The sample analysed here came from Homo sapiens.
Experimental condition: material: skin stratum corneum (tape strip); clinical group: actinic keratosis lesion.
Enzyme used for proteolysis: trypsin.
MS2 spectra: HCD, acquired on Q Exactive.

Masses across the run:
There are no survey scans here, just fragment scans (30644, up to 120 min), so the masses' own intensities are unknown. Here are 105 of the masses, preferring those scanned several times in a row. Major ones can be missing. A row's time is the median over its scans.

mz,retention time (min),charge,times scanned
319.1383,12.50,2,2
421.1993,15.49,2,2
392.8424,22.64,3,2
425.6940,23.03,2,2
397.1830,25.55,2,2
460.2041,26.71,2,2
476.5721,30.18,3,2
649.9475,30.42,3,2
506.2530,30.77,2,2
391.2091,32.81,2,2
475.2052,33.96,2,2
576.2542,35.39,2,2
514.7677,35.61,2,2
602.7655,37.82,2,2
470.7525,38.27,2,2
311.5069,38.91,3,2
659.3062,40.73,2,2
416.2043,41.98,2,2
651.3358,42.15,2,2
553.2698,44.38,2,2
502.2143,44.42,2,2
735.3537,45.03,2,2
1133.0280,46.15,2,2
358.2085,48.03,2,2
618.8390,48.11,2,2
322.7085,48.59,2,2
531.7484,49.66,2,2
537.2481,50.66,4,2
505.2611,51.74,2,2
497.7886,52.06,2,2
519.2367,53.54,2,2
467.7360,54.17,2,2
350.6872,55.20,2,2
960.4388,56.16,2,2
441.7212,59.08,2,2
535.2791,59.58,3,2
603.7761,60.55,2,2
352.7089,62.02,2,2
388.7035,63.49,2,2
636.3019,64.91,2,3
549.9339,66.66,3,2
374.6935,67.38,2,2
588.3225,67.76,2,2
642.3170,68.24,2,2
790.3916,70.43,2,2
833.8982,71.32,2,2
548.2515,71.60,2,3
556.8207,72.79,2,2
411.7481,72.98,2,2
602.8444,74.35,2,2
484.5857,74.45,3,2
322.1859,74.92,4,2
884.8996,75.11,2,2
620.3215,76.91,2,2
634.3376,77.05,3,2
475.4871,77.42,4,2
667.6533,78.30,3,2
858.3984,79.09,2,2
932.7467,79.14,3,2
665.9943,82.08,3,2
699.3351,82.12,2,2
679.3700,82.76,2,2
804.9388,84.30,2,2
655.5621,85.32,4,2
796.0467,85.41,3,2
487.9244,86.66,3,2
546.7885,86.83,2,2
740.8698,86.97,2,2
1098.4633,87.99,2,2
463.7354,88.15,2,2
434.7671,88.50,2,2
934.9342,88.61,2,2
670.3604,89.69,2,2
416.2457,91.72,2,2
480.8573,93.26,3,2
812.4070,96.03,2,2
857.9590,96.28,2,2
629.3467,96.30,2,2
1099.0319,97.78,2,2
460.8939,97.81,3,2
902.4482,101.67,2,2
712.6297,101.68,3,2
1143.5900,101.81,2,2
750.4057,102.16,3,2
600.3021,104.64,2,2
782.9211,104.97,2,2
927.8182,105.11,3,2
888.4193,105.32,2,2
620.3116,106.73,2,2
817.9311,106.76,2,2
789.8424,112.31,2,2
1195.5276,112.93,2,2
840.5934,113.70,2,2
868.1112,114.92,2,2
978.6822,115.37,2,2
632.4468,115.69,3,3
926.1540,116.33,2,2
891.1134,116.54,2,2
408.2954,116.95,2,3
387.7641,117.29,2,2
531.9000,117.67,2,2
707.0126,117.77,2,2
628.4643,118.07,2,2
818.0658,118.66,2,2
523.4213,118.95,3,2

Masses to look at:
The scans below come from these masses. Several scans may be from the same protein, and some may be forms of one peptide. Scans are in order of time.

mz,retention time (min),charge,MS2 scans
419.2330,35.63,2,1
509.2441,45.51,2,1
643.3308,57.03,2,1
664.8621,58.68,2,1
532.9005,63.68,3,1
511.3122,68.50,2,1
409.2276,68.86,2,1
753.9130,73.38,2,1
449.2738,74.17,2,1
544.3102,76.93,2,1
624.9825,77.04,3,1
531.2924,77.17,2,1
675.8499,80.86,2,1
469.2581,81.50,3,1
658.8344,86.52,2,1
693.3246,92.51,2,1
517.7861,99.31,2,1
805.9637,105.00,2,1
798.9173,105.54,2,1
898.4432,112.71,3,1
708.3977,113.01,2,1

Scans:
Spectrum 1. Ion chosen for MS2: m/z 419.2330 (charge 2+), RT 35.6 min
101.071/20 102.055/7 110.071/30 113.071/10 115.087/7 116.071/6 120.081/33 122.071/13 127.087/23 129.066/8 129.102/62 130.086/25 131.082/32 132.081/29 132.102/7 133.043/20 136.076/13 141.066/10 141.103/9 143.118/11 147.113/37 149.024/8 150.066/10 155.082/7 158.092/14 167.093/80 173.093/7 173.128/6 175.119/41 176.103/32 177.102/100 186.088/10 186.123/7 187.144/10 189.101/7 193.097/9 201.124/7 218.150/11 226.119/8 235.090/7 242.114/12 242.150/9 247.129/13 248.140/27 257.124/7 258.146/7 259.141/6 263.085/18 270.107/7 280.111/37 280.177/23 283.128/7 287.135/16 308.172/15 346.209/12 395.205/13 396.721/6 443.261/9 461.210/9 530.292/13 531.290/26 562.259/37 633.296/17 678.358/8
Peak assignments: {"imm(Q)": 101.071, "imm(H)": 110.071, "y1-H2O": 129.102, "y1-NH3": 130.086, "y1": 147.113, "a1": 167.093, "y2-NH3": 201.124, "y2": 218.150, "a2": 280.177, "b2": 308.172, "y3": 346.209, "b3": 395.205, "y4": 443.261, "y5": 530.292}
Hits:
* (+57.02)-HISPQAK	toss-up, 50%
* H(+57.02)ISPQAK	long shot, 20%

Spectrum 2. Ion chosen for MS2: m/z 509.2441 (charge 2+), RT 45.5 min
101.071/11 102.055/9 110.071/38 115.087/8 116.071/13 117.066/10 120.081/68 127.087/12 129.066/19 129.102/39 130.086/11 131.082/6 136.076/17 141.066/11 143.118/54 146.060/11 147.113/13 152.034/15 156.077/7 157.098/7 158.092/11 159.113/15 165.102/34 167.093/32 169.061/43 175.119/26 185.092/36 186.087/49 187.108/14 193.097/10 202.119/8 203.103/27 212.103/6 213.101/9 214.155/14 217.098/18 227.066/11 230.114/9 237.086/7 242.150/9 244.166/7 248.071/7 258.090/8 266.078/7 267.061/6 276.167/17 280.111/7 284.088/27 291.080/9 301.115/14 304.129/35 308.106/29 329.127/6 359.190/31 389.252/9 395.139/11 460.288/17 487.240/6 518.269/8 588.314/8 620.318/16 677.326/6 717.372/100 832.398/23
Peak assignments: {"imm(Q)": 101.071, "a2": 158.092, "b2-NH3": 169.061, "y1": 175.119, "b2": 186.087, "y2": 276.167, "b3-NH3": 284.088, "b3": 301.115, "int PC(+57.02)A": 329.127, "y6^2": 359.190, "y3": 389.252, "y4": 460.288, "y5": 620.318, "y6": 717.372, "y7": 832.398}
Hits:
* GQDPC(+57.02)AITR	near certain, 99%

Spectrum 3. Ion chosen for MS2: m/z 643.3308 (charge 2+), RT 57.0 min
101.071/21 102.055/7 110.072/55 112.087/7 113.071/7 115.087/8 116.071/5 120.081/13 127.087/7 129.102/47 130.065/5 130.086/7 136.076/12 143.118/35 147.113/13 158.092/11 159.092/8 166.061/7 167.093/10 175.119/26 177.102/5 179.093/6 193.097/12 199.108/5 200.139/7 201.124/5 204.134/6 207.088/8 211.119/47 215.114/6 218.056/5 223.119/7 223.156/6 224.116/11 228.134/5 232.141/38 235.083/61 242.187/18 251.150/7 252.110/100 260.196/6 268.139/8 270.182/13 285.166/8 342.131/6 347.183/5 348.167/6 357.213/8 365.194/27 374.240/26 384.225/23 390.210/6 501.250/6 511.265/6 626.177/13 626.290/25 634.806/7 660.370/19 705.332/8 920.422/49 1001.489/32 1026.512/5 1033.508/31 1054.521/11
Peak assignments: {"a1": 101.071, "imm(E)": 102.055, "imm(R-NH3)": 112.087, "y1-NH3": 158.092, "y1": 175.119, "y2-NH3": 215.114, "y2": 232.141, "b2-NH3": 268.139, "b2": 285.166, "int PED": 342.131, "b3-NH3": 365.194, "y9^2": 501.250, "b4": 511.265, "b5": 626.290, "y6": 660.370, "y9": 1001.489, "b9": 1054.521}
Hits:
* (+57.02)-ARPEDVISEGR	likely, 65%

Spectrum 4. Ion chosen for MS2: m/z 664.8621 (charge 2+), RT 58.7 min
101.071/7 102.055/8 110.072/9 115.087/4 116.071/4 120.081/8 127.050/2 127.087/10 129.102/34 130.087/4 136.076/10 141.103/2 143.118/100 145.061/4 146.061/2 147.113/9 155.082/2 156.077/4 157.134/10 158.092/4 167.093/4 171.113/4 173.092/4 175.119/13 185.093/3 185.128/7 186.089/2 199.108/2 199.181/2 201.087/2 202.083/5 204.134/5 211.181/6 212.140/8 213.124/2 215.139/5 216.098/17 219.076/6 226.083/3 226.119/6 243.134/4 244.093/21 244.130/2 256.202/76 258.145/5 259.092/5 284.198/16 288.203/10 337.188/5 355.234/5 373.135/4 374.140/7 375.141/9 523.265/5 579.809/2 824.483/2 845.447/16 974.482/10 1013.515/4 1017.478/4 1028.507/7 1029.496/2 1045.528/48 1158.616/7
Peak assignments: {"imm(E)": 102.055, "a1": 143.118, "int IA-CO": 157.134, "y1-NH3": 158.092, "b1": 171.113, "int AE-CO": 173.092, "y1": 175.119, "int IA": 185.128, "int AE": 201.087, "int EL-CO": 215.139, "int EL": 243.134, "a2": 256.202, "int KE": 258.145, "int EE": 259.092, "b2": 284.198, "y2": 288.203, "b3": 355.234, "y9^2": 523.265, "y10^2": 579.809, "y7": 845.447, "y8": 974.482, "y9-NH3": 1028.507, "y9": 1045.528, "y10": 1158.616}
Hits:
* (+57.02)-LIAEGNKEELR	likely, 70%

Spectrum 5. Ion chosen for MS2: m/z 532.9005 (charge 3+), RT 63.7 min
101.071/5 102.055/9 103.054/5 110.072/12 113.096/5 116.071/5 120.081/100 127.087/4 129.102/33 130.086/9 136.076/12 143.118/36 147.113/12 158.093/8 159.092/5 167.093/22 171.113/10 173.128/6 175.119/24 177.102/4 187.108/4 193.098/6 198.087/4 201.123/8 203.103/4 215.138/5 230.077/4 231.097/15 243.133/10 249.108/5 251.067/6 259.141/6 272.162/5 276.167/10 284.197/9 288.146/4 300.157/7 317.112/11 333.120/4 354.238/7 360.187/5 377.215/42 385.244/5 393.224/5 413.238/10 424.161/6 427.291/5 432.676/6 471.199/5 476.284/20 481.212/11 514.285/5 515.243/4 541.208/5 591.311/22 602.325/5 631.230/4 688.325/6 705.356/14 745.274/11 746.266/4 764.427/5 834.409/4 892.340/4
Peak assignments: {"imm(E)": 102.055, "imm(H)": 110.072, "imm(F)": 120.081, "y1-NH3": 158.093, "int VT-CO": 173.128, "y1": 175.119, "a1": 177.102, "int VT": 201.123, "int TT": 203.103, "int ND": 230.077, "y2-NH3": 259.141, "y2": 276.167, "y3-NH3": 360.187, "y3": 377.215, "b3": 471.199, "y4": 476.284, "y5": 591.311, "b4": 631.230, "y6-NH3": 688.325, "y6": 705.356, "b5": 745.274, "y7-H2O": 834.409, "b6": 892.340}
Hits:
* (+57.02)-FEHC(+57.02)NFNDVTTR	toss-up, 55%
* FEH(+57.02)C(+57.02)NFNDVTTR	long shot, 15%

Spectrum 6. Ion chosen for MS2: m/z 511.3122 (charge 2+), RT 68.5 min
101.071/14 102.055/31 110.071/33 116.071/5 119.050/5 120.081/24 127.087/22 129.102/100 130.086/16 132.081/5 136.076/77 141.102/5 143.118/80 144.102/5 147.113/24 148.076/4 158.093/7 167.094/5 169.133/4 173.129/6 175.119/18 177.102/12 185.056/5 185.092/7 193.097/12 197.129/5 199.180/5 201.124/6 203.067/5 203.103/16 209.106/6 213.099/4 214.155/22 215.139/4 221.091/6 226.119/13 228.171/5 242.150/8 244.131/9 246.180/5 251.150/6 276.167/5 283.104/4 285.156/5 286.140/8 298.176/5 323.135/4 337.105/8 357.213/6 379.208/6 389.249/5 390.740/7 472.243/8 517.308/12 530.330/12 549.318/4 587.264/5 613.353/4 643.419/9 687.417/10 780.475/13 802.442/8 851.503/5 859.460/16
Peak assignments: {"imm(Q)": 101.071, "imm(H)": 110.071, "y1-H2O": 129.102, "y1-NH3": 130.086, "a1": 143.118, "y1": 147.113, "a2": 214.155, "y2-H2O": 228.171, "b2": 242.150, "y2": 246.180, "int GVQ": 285.156, "y3-NH3": 357.213, "b3": 379.208, "y7^2": 390.740, "y5": 530.330, "b5": 549.318, "y6": 643.419, "y7": 780.475, "y8": 851.503}
Hits:
* (+57.02)-LAHLGVQVK	very likely, 90%

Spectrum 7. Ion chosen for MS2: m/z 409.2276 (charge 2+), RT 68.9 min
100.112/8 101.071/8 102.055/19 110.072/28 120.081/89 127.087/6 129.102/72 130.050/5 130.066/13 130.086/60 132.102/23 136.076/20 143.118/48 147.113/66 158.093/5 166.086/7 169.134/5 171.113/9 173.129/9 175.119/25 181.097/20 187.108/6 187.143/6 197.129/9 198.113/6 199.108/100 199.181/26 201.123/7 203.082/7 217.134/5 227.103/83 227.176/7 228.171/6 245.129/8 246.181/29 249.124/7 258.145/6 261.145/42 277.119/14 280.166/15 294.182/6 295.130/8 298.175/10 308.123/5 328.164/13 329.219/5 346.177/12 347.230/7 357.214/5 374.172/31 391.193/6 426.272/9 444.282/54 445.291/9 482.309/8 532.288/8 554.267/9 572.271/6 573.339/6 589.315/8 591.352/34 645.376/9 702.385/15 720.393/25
Peak assignments: {"imm(E)": 102.055, "imm(F)": 120.081, "y1-H2O": 129.102, "y1-NH3": 130.086, "y1": 147.113, "int TV-CO": 173.129, "a2": 199.108, "int TV": 201.123, "int FP-CO": 217.134, "b2": 227.103, "y2-H2O": 228.171, "int FP": 245.129, "y2": 246.181, "int EF-CO": 249.124, "int EF": 277.119, "int PTV-H2O": 280.166, "int PTV": 298.175, "y3-H2O": 329.219, "a3": 346.177, "y3": 347.230, "b3": 374.172, "y4-H2O": 426.272, "y4": 444.282, "b5-H2O": 554.267, "b5": 572.271, "y5-H2O": 573.339, "y5": 591.352, "y6-H2O": 702.385, "y6": 720.393}
Hits:
* PEFPTVK	near certain, 99%

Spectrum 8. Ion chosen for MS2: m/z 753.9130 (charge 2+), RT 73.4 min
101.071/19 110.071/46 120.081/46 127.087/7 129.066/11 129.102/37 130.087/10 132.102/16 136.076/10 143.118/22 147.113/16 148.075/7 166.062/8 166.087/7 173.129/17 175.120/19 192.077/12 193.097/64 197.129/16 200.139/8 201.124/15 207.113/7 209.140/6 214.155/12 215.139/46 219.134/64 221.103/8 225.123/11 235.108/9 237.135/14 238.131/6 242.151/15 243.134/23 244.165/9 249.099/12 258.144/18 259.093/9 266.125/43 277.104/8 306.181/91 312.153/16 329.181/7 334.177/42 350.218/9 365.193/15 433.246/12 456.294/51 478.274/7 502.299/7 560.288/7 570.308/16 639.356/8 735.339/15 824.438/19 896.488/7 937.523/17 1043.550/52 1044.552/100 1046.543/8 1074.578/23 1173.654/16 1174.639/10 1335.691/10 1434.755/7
Peak assignments: {"imm(Q)": 101.071, "imm(H)": 110.071, "y1-H2O": 129.102, "y1-NH3": 130.087, "imm(Y)": 136.076, "y1": 147.113, "a1": 193.097, "y2-NH3": 258.144, "a2": 306.181, "b2": 334.177, "int IVH": 350.218, "int HNL": 365.193, "b3": 433.246, "y4": 502.299, "b9^2": 560.288, "b4": 570.308, "y5": 639.356, "y7": 824.438, "y8": 937.523, "y9": 1074.578, "y10": 1173.654}
Hits:
* (+57.02)-YIVHLGQHNLQK	toss-up, 55%

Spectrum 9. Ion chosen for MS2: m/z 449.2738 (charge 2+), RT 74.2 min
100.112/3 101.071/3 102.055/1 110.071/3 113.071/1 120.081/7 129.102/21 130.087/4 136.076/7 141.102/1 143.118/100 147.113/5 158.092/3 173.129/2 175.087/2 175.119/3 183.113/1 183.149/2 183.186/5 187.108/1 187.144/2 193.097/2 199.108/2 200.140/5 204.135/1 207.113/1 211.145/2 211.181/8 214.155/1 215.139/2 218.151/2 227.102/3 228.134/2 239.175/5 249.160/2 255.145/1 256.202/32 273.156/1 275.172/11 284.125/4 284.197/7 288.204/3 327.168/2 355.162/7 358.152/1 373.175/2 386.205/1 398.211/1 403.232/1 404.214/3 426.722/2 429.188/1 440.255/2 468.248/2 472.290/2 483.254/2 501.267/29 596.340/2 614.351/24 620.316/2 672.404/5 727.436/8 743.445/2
Peak assignments: {"imm(E)": 102.055, "y1-H2O": 129.102, "y1-NH3": 130.087, "a1": 143.118, "y1": 147.113, "int LP-CO": 183.149, "int PE-CO": 199.108, "y2-H2O": 200.140, "int LP": 211.145, "y2": 218.151, "int PE": 227.102, "a2": 256.202, "y3": 275.172, "int PEG": 284.125, "b2": 284.197, "int PEGA": 355.162, "y4-H2O": 386.205, "y4": 404.214, "y5-H2O": 483.254, "y5": 501.267, "y6-H2O": 596.340, "y6": 614.351, "y7": 727.436}
Hits:
* (+57.02)-IILPEGAK	very likely, 90%

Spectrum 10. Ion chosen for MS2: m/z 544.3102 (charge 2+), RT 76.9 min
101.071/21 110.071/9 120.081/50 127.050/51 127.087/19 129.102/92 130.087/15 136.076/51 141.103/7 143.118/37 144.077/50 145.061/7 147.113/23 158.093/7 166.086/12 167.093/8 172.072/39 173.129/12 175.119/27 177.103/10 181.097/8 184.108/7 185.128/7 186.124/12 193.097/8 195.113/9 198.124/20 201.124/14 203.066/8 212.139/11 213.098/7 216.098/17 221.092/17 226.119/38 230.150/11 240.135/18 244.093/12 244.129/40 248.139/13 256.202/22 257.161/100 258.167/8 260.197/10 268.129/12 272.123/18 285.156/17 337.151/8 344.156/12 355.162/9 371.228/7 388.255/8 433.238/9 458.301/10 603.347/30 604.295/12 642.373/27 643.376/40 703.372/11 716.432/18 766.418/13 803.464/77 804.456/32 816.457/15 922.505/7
Peak assignments: {"imm(Q)": 101.071, "y1-H2O": 129.102, "y1-NH3": 130.087, "a1": 144.077, "y1": 147.113, "b1": 172.072, "a2": 257.161, "y2": 260.197, "b2-NH3": 268.129, "b2": 285.156, "int SQQ": 344.156, "b3-NH3": 355.162, "y3-NH3": 371.228, "y3": 388.255, "y5": 603.347, "y6": 716.432, "y7": 803.464}
Hits:
* (+57.02)-NLSLSQQLK	likely, 80%

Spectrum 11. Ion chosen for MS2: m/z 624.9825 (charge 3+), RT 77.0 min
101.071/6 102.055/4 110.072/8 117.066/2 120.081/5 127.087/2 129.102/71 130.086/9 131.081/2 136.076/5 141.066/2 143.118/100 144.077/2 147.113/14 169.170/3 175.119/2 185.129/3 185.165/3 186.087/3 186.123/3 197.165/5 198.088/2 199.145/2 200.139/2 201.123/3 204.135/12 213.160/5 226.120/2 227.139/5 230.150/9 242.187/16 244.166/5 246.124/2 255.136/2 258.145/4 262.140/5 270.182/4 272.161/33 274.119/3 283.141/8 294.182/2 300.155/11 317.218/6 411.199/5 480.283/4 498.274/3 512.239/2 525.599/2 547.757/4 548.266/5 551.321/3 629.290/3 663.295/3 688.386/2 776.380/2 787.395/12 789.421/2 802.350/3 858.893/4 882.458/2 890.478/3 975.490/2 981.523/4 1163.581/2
Peak assignments: {"imm(Q)": 101.071, "imm(E)": 102.055, "imm(H)": 110.072, "y1-H2O": 129.102, "y1-NH3": 130.086, "imm(Y)": 136.076, "a1": 143.118, "y1": 147.113, "int GQ": 186.087, "y2-H2O": 186.123, "y2": 204.135, "a2": 272.161, "int PGQ": 283.141, "b2": 300.155, "y3": 317.218, "int PGQQ": 411.199, "y4": 480.283, "y5": 551.321, "y6": 688.386, "y14^2": 787.395, "y7": 789.421, "y8": 890.478, "y10": 1163.581}
Hits:
* (+57.02)-LEPGQQC(+57.02)LTTHAYLGK	likely, 70%

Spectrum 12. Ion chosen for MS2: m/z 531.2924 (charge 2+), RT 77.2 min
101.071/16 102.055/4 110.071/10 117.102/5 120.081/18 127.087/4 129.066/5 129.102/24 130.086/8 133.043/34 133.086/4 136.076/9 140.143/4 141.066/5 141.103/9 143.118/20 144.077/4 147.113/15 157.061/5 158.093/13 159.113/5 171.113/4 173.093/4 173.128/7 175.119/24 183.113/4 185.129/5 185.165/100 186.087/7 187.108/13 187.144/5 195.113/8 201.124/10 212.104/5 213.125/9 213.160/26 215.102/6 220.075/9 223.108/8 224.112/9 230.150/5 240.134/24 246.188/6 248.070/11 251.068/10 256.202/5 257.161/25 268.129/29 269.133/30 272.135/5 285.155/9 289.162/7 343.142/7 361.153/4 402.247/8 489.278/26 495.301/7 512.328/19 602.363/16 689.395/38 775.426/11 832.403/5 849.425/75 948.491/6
Peak assignments: {"imm(C(cam))": 133.043, "y1-NH3": 158.093, "int SL-CO": 173.128, "y1": 175.119, "int SL-H2O": 183.113, "a2": 185.165, "int SL": 201.124, "b2": 213.160, "int C(+57.02)S-CO": 220.075, "int C(+57.02)S": 248.070, "y2-NH3": 272.135, "y2": 289.162, "int C(+57.02)SL-H2O": 343.142, "int C(+57.02)SL": 361.153, "y3": 402.247, "y4": 489.278, "y5": 602.363, "y6": 689.395, "y7-NH3": 832.403, "y7": 849.425, "y8": 948.491}
Hits:
* LVC(+57.02)SLSLNR	near certain, 99%

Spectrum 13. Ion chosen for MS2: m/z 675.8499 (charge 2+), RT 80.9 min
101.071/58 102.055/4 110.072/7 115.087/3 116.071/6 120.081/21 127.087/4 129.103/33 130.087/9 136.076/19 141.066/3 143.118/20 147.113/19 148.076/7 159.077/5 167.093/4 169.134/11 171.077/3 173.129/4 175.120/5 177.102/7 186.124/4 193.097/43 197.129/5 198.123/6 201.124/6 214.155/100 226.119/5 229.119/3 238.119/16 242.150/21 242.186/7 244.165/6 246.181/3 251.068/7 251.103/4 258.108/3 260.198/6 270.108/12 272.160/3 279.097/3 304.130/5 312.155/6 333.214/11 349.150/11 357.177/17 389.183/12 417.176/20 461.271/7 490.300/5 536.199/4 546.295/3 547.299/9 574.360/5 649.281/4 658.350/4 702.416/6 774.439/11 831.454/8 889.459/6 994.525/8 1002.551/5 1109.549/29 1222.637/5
Peak assignments: {"a1": 101.071, "imm(E)": 102.055, "y1-H2O": 129.103, "y1-NH3": 130.087, "imm(Y)": 136.076, "y1": 147.113, "int LD-CO": 201.124, "a2": 214.155, "int LD": 229.119, "b2": 242.150, "y2": 246.181, "int DY-CO": 251.103, "int EQ": 258.108, "int DY": 279.097, "y3": 333.214, "b3": 357.177, "y4": 461.271, "int DYEQ": 536.199, "y5": 574.360, "b5": 649.281, "y6": 702.416, "y7": 831.454, "y8": 994.525, "y9": 1109.549, "y10": 1222.637}
Hits:
* (+57.02)-ALDYEQLQSVK	very likely, 85%

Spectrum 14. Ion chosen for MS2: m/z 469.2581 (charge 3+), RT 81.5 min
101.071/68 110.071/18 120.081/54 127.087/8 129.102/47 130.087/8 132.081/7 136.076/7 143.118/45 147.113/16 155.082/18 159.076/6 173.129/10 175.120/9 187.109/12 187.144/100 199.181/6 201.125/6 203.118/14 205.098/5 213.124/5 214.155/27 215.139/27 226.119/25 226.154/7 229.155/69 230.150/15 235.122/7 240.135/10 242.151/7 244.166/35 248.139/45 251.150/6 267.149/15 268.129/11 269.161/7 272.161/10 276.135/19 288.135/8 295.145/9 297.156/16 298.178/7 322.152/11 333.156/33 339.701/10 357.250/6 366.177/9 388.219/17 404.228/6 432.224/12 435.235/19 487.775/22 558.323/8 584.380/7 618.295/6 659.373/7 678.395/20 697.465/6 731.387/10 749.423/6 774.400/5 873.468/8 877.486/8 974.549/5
Peak assignments: {"a1": 101.071, "imm(H)": 110.071, "imm(F)": 120.081, "y1-H2O": 129.102, "y1-NH3": 130.087, "y1": 147.113, "int PGA": 226.119, "y2-H2O": 226.154, "int AAP": 240.135, "y2": 244.166, "a2": 248.139, "b2": 276.135, "int PGAA": 297.156, "int PSH": 322.152, "b3": 333.156, "y6^2": 339.701, "y3": 357.250, "a4": 404.228, "b4": 432.224, "int PSHL": 435.235, "y10^2": 487.775, "y6": 678.395, "y9": 877.486, "y10": 974.549}
Hits:
* (+57.02)-AFGVPGAAPSHLPK	likely, 65%

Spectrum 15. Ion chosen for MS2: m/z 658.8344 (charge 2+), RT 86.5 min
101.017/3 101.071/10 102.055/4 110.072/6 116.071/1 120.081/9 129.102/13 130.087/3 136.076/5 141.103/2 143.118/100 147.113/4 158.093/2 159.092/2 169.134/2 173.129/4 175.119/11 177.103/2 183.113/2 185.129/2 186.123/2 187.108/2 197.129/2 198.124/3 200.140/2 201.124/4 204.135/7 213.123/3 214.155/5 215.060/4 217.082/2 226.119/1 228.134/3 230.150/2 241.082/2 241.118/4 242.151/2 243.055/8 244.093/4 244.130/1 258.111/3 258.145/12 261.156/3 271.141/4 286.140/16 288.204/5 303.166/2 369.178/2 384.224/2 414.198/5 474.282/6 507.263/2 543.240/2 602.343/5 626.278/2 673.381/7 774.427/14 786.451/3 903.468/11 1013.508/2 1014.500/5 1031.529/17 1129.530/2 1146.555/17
Peak assignments: {"imm(Q)": 101.071, "imm(E)": 102.055, "a1": 143.118, "y1-NH3": 158.093, "imm(W)": 159.092, "y1": 175.119, "int DQ": 244.093, "int QE": 258.111, "a2": 258.145, "b2": 286.140, "y2": 288.204, "b3": 414.198, "y3": 474.282, "y8-H2O^2": 507.263, "b4": 543.240, "y4": 602.343, "b5-H2O": 626.278, "y5": 673.381, "y6": 774.427, "y7": 903.468, "y8-H2O": 1013.508, "y8-NH3": 1014.500, "y8": 1031.529, "y9-NH3": 1129.530, "y9": 1146.555}
Hits:
* (+57.02)-LDQETAQWLR	likely, 80%

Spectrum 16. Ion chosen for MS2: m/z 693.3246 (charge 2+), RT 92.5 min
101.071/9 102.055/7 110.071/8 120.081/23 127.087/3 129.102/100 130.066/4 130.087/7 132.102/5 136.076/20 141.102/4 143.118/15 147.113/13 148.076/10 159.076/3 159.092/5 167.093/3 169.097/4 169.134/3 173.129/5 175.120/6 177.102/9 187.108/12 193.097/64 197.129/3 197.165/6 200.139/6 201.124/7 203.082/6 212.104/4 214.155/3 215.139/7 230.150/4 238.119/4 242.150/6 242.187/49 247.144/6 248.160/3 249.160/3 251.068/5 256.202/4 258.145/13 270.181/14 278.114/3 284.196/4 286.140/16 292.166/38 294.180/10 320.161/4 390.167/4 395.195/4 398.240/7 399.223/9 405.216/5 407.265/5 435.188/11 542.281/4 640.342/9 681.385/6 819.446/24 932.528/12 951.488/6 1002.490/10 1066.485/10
Peak assignments: none
Hits: none found

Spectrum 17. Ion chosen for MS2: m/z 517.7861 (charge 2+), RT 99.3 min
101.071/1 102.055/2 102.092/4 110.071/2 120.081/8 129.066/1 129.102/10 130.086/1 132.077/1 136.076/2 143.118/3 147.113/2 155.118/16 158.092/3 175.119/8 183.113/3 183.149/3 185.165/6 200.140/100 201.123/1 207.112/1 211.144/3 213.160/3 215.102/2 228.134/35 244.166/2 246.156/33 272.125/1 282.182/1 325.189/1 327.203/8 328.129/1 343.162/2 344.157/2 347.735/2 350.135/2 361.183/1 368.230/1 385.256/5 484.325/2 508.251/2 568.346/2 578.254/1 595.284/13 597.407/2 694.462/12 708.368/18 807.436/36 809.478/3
Peak assignments: {"imm(F)": 120.081, "y1-NH3": 158.092, "y1": 175.119, "int IS-H2O": 183.113, "int IV-CO": 185.165, "a2": 200.140, "int IS": 201.123, "int IV": 213.160, "b2": 228.134, "y2": 246.156, "b3": 327.203, "y3-NH3": 344.157, "int SFD": 350.135, "y3": 361.183, "y4": 508.251, "y5-NH3": 578.254, "y5": 595.284, "y6": 708.368, "y7": 807.436}
Hits:
* (+57.02)-GIVISFDAR	likely, 70%

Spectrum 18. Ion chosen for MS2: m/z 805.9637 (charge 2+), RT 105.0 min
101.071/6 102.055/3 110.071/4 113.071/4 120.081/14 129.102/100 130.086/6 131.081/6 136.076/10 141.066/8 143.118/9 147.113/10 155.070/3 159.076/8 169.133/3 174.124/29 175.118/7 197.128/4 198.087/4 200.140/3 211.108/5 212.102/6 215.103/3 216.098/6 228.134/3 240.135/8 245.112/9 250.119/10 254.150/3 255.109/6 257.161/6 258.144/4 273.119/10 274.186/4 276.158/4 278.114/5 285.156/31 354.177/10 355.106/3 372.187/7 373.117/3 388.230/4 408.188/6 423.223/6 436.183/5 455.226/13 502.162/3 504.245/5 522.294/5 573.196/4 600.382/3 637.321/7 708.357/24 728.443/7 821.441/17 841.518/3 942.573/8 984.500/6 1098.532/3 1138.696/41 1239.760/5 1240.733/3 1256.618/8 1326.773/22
Peak assignments: {"imm(Q)": 101.071, "a1": 129.102, "int PV-CO": 169.133, "y1": 175.118, "int PV": 197.128, "int QS-H2O": 198.087, "int QV-CO": 200.140, "int QS": 216.098, "int QV": 228.134, "a2": 257.161, "y2": 274.186, "b2": 285.156, "b3-H2O": 354.177, "b3": 372.187, "y3": 388.230, "b4-H2O": 455.226, "y5": 600.382, "y6": 728.443, "y7": 841.518, "y8": 942.573, "y10": 1138.696, "y12": 1326.773}
Hits:
* (+57.02)-VQSTPVTIQVINVR	likely, 75%

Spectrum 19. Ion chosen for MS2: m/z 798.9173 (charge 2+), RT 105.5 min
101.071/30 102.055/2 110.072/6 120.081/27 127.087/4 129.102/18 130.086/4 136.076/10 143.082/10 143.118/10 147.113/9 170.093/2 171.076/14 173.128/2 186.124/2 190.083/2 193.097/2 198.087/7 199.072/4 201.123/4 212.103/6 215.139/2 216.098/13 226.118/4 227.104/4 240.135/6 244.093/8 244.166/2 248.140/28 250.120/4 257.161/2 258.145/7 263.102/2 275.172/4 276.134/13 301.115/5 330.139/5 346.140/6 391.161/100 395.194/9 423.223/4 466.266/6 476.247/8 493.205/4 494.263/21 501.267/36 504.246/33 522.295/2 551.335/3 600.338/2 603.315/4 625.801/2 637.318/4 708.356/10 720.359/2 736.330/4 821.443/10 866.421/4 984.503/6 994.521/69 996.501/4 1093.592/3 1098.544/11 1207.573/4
Peak assignments: {"a1": 101.071, "imm(E)": 102.055, "imm(F)": 120.081, "y1-H2O": 129.102, "y1-NH3": 130.086, "y1": 147.113, "int PE": 227.104, "a2": 248.140, "y2-H2O": 257.161, "y2-NH3": 258.145, "int FD": 263.102, "y2": 275.172, "b2": 276.134, "b3": 391.161, "int PPEA": 395.194, "int VPPE": 423.223, "a4": 476.247, "int PPEAV": 494.263, "y4": 501.267, "b4": 504.246, "y5": 600.338, "b5": 603.315, "y9": 994.521, "y10": 1093.592}
Hits:
* (+57.02)-AFDLVPPEAVPEQK	likely, 75%

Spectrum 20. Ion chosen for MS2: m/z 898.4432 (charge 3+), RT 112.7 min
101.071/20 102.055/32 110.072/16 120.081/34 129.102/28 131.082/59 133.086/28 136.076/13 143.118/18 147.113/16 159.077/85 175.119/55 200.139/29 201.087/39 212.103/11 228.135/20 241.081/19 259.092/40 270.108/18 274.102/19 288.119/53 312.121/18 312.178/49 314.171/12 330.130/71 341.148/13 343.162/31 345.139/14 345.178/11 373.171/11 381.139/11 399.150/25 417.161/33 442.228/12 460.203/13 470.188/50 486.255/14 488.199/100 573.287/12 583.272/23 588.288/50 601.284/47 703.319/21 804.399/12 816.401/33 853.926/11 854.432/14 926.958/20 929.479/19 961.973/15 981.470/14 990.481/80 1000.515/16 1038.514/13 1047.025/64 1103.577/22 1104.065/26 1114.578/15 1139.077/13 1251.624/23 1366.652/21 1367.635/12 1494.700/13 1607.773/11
Peak assignments: {"imm(Q)": 101.071, "imm(E)": 102.055, "imm(H)": 110.072, "imm(F)": 120.081, "a2": 131.082, "b2": 159.077, "y1": 175.119, "int AE": 201.087, "int EE-H2O": 241.081, "int EE": 259.092, "b3-H2O": 270.108, "int GTD": 274.102, "b3": 288.119, "int AEE-H2O": 312.121, "y2": 312.178, "int EAI": 314.171, "int AEE": 330.130, "int GTDV": 373.171, "b4-H2O": 399.150, "b4": 417.161, "a5": 460.203, "b5-H2O": 470.188, "b5": 488.199, "a6": 573.287, "b6-H2O": 583.272, "y4": 588.288, "b6": 601.284, "y5": 703.319, "y13^2": 804.399, "y6": 816.401, "y14^2": 853.926, "b9-H2O": 854.432, "y7": 929.479, "y16^2": 961.973, "y17-H2O^2": 981.470, "y17^2": 990.481, "y8": 1000.515, "y18-NH3^2": 1038.514, "y18^2": 1047.025, "y19^2": 1103.577, "y9": 1114.578, "y20^2": 1139.077, "y10": 1251.624, "y11": 1366.652, "y12": 1494.700}
Hits:
* SAEEAIIGTDVLQDHNAILDFEHR	near certain, 99%

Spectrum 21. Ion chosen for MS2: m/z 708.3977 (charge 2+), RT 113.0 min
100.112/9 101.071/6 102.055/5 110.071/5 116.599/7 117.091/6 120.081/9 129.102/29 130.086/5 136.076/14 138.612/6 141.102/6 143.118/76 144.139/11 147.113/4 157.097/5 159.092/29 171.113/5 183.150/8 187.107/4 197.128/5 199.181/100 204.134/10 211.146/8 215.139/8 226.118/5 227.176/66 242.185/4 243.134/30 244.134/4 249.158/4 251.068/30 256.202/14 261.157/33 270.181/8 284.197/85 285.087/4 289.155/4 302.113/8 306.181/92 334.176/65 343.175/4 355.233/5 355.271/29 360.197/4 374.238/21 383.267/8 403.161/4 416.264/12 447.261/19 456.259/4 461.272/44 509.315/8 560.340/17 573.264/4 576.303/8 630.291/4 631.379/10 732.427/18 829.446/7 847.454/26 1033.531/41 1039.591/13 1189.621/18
Peak assignments: none
Hits: no confident match

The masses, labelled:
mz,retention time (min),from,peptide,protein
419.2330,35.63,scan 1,(+57.02)-HISPQAK (only a guess),"GLA, if the peptide is right"
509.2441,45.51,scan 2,GQDPC(+57.02)AITR,KLK11
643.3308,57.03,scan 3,(+57.02)-ARPEDVISEGR (uncertain),"MPST, if the peptide is right"
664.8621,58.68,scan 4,(+57.02)-LIAEGNKEELR (uncertain),"PGM2, if the peptide is right"
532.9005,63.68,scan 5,(+57.02)-FEHC(+57.02)NFNDVTTR (uncertain),"CD59, if the peptide is right"
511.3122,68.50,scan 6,(+57.02)-LAHLGVQVK,RPN1
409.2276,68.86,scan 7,PEFPTVK,PGM2
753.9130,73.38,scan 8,(+57.02)-YIVHLGQHNLQK (uncertain),"KLK11, if the peptide is right"
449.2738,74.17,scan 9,(+57.02)-IILPEGAK,RPN1
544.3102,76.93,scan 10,(+57.02)-NLSLSQQLK (uncertain),"PGM2, if the peptide is right"
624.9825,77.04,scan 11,(+57.02)-LEPGQQC(+57.02)LTTHAYLGK (uncertain),"LY6G6C, if the peptide is right"
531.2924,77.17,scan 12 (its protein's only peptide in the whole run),LVC(+57.02)SLSLNR,BPIFC (rests on one peptide)
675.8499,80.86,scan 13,(+57.02)-ALDYEQLQSVK,DSG3
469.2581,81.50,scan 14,(+57.02)-AFGVPGAAPSHLPK (uncertain),"ASPRV1, if the peptide is right"
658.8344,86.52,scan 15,(+57.02)-LDQETAQWLR (uncertain),"PGM2, if the peptide is right"
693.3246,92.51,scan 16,no label,-
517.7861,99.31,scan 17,(+57.02)-GIVISFDAR (uncertain),"PGM2, if the peptide is right"
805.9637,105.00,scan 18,(+57.02)-VQSTPVTIQVINVR (uncertain),"DSG3, if the peptide is right"
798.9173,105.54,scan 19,(+57.02)-AFDLVPPEAVPEQK (uncertain),"PGM2, if the peptide is right"
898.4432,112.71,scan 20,SAEEAIIGTDVLQDHNAILDFEHR,ASPRV1
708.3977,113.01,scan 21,no label,-

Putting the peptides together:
- Scans 6 and 9: 2 peptides of Dolichyl-diphosphooligosaccharide--protein glycosyltransferase subunit 1 (RPN1, P04843). These scans cover residues 81-89 and 372-379 of its 607 residues.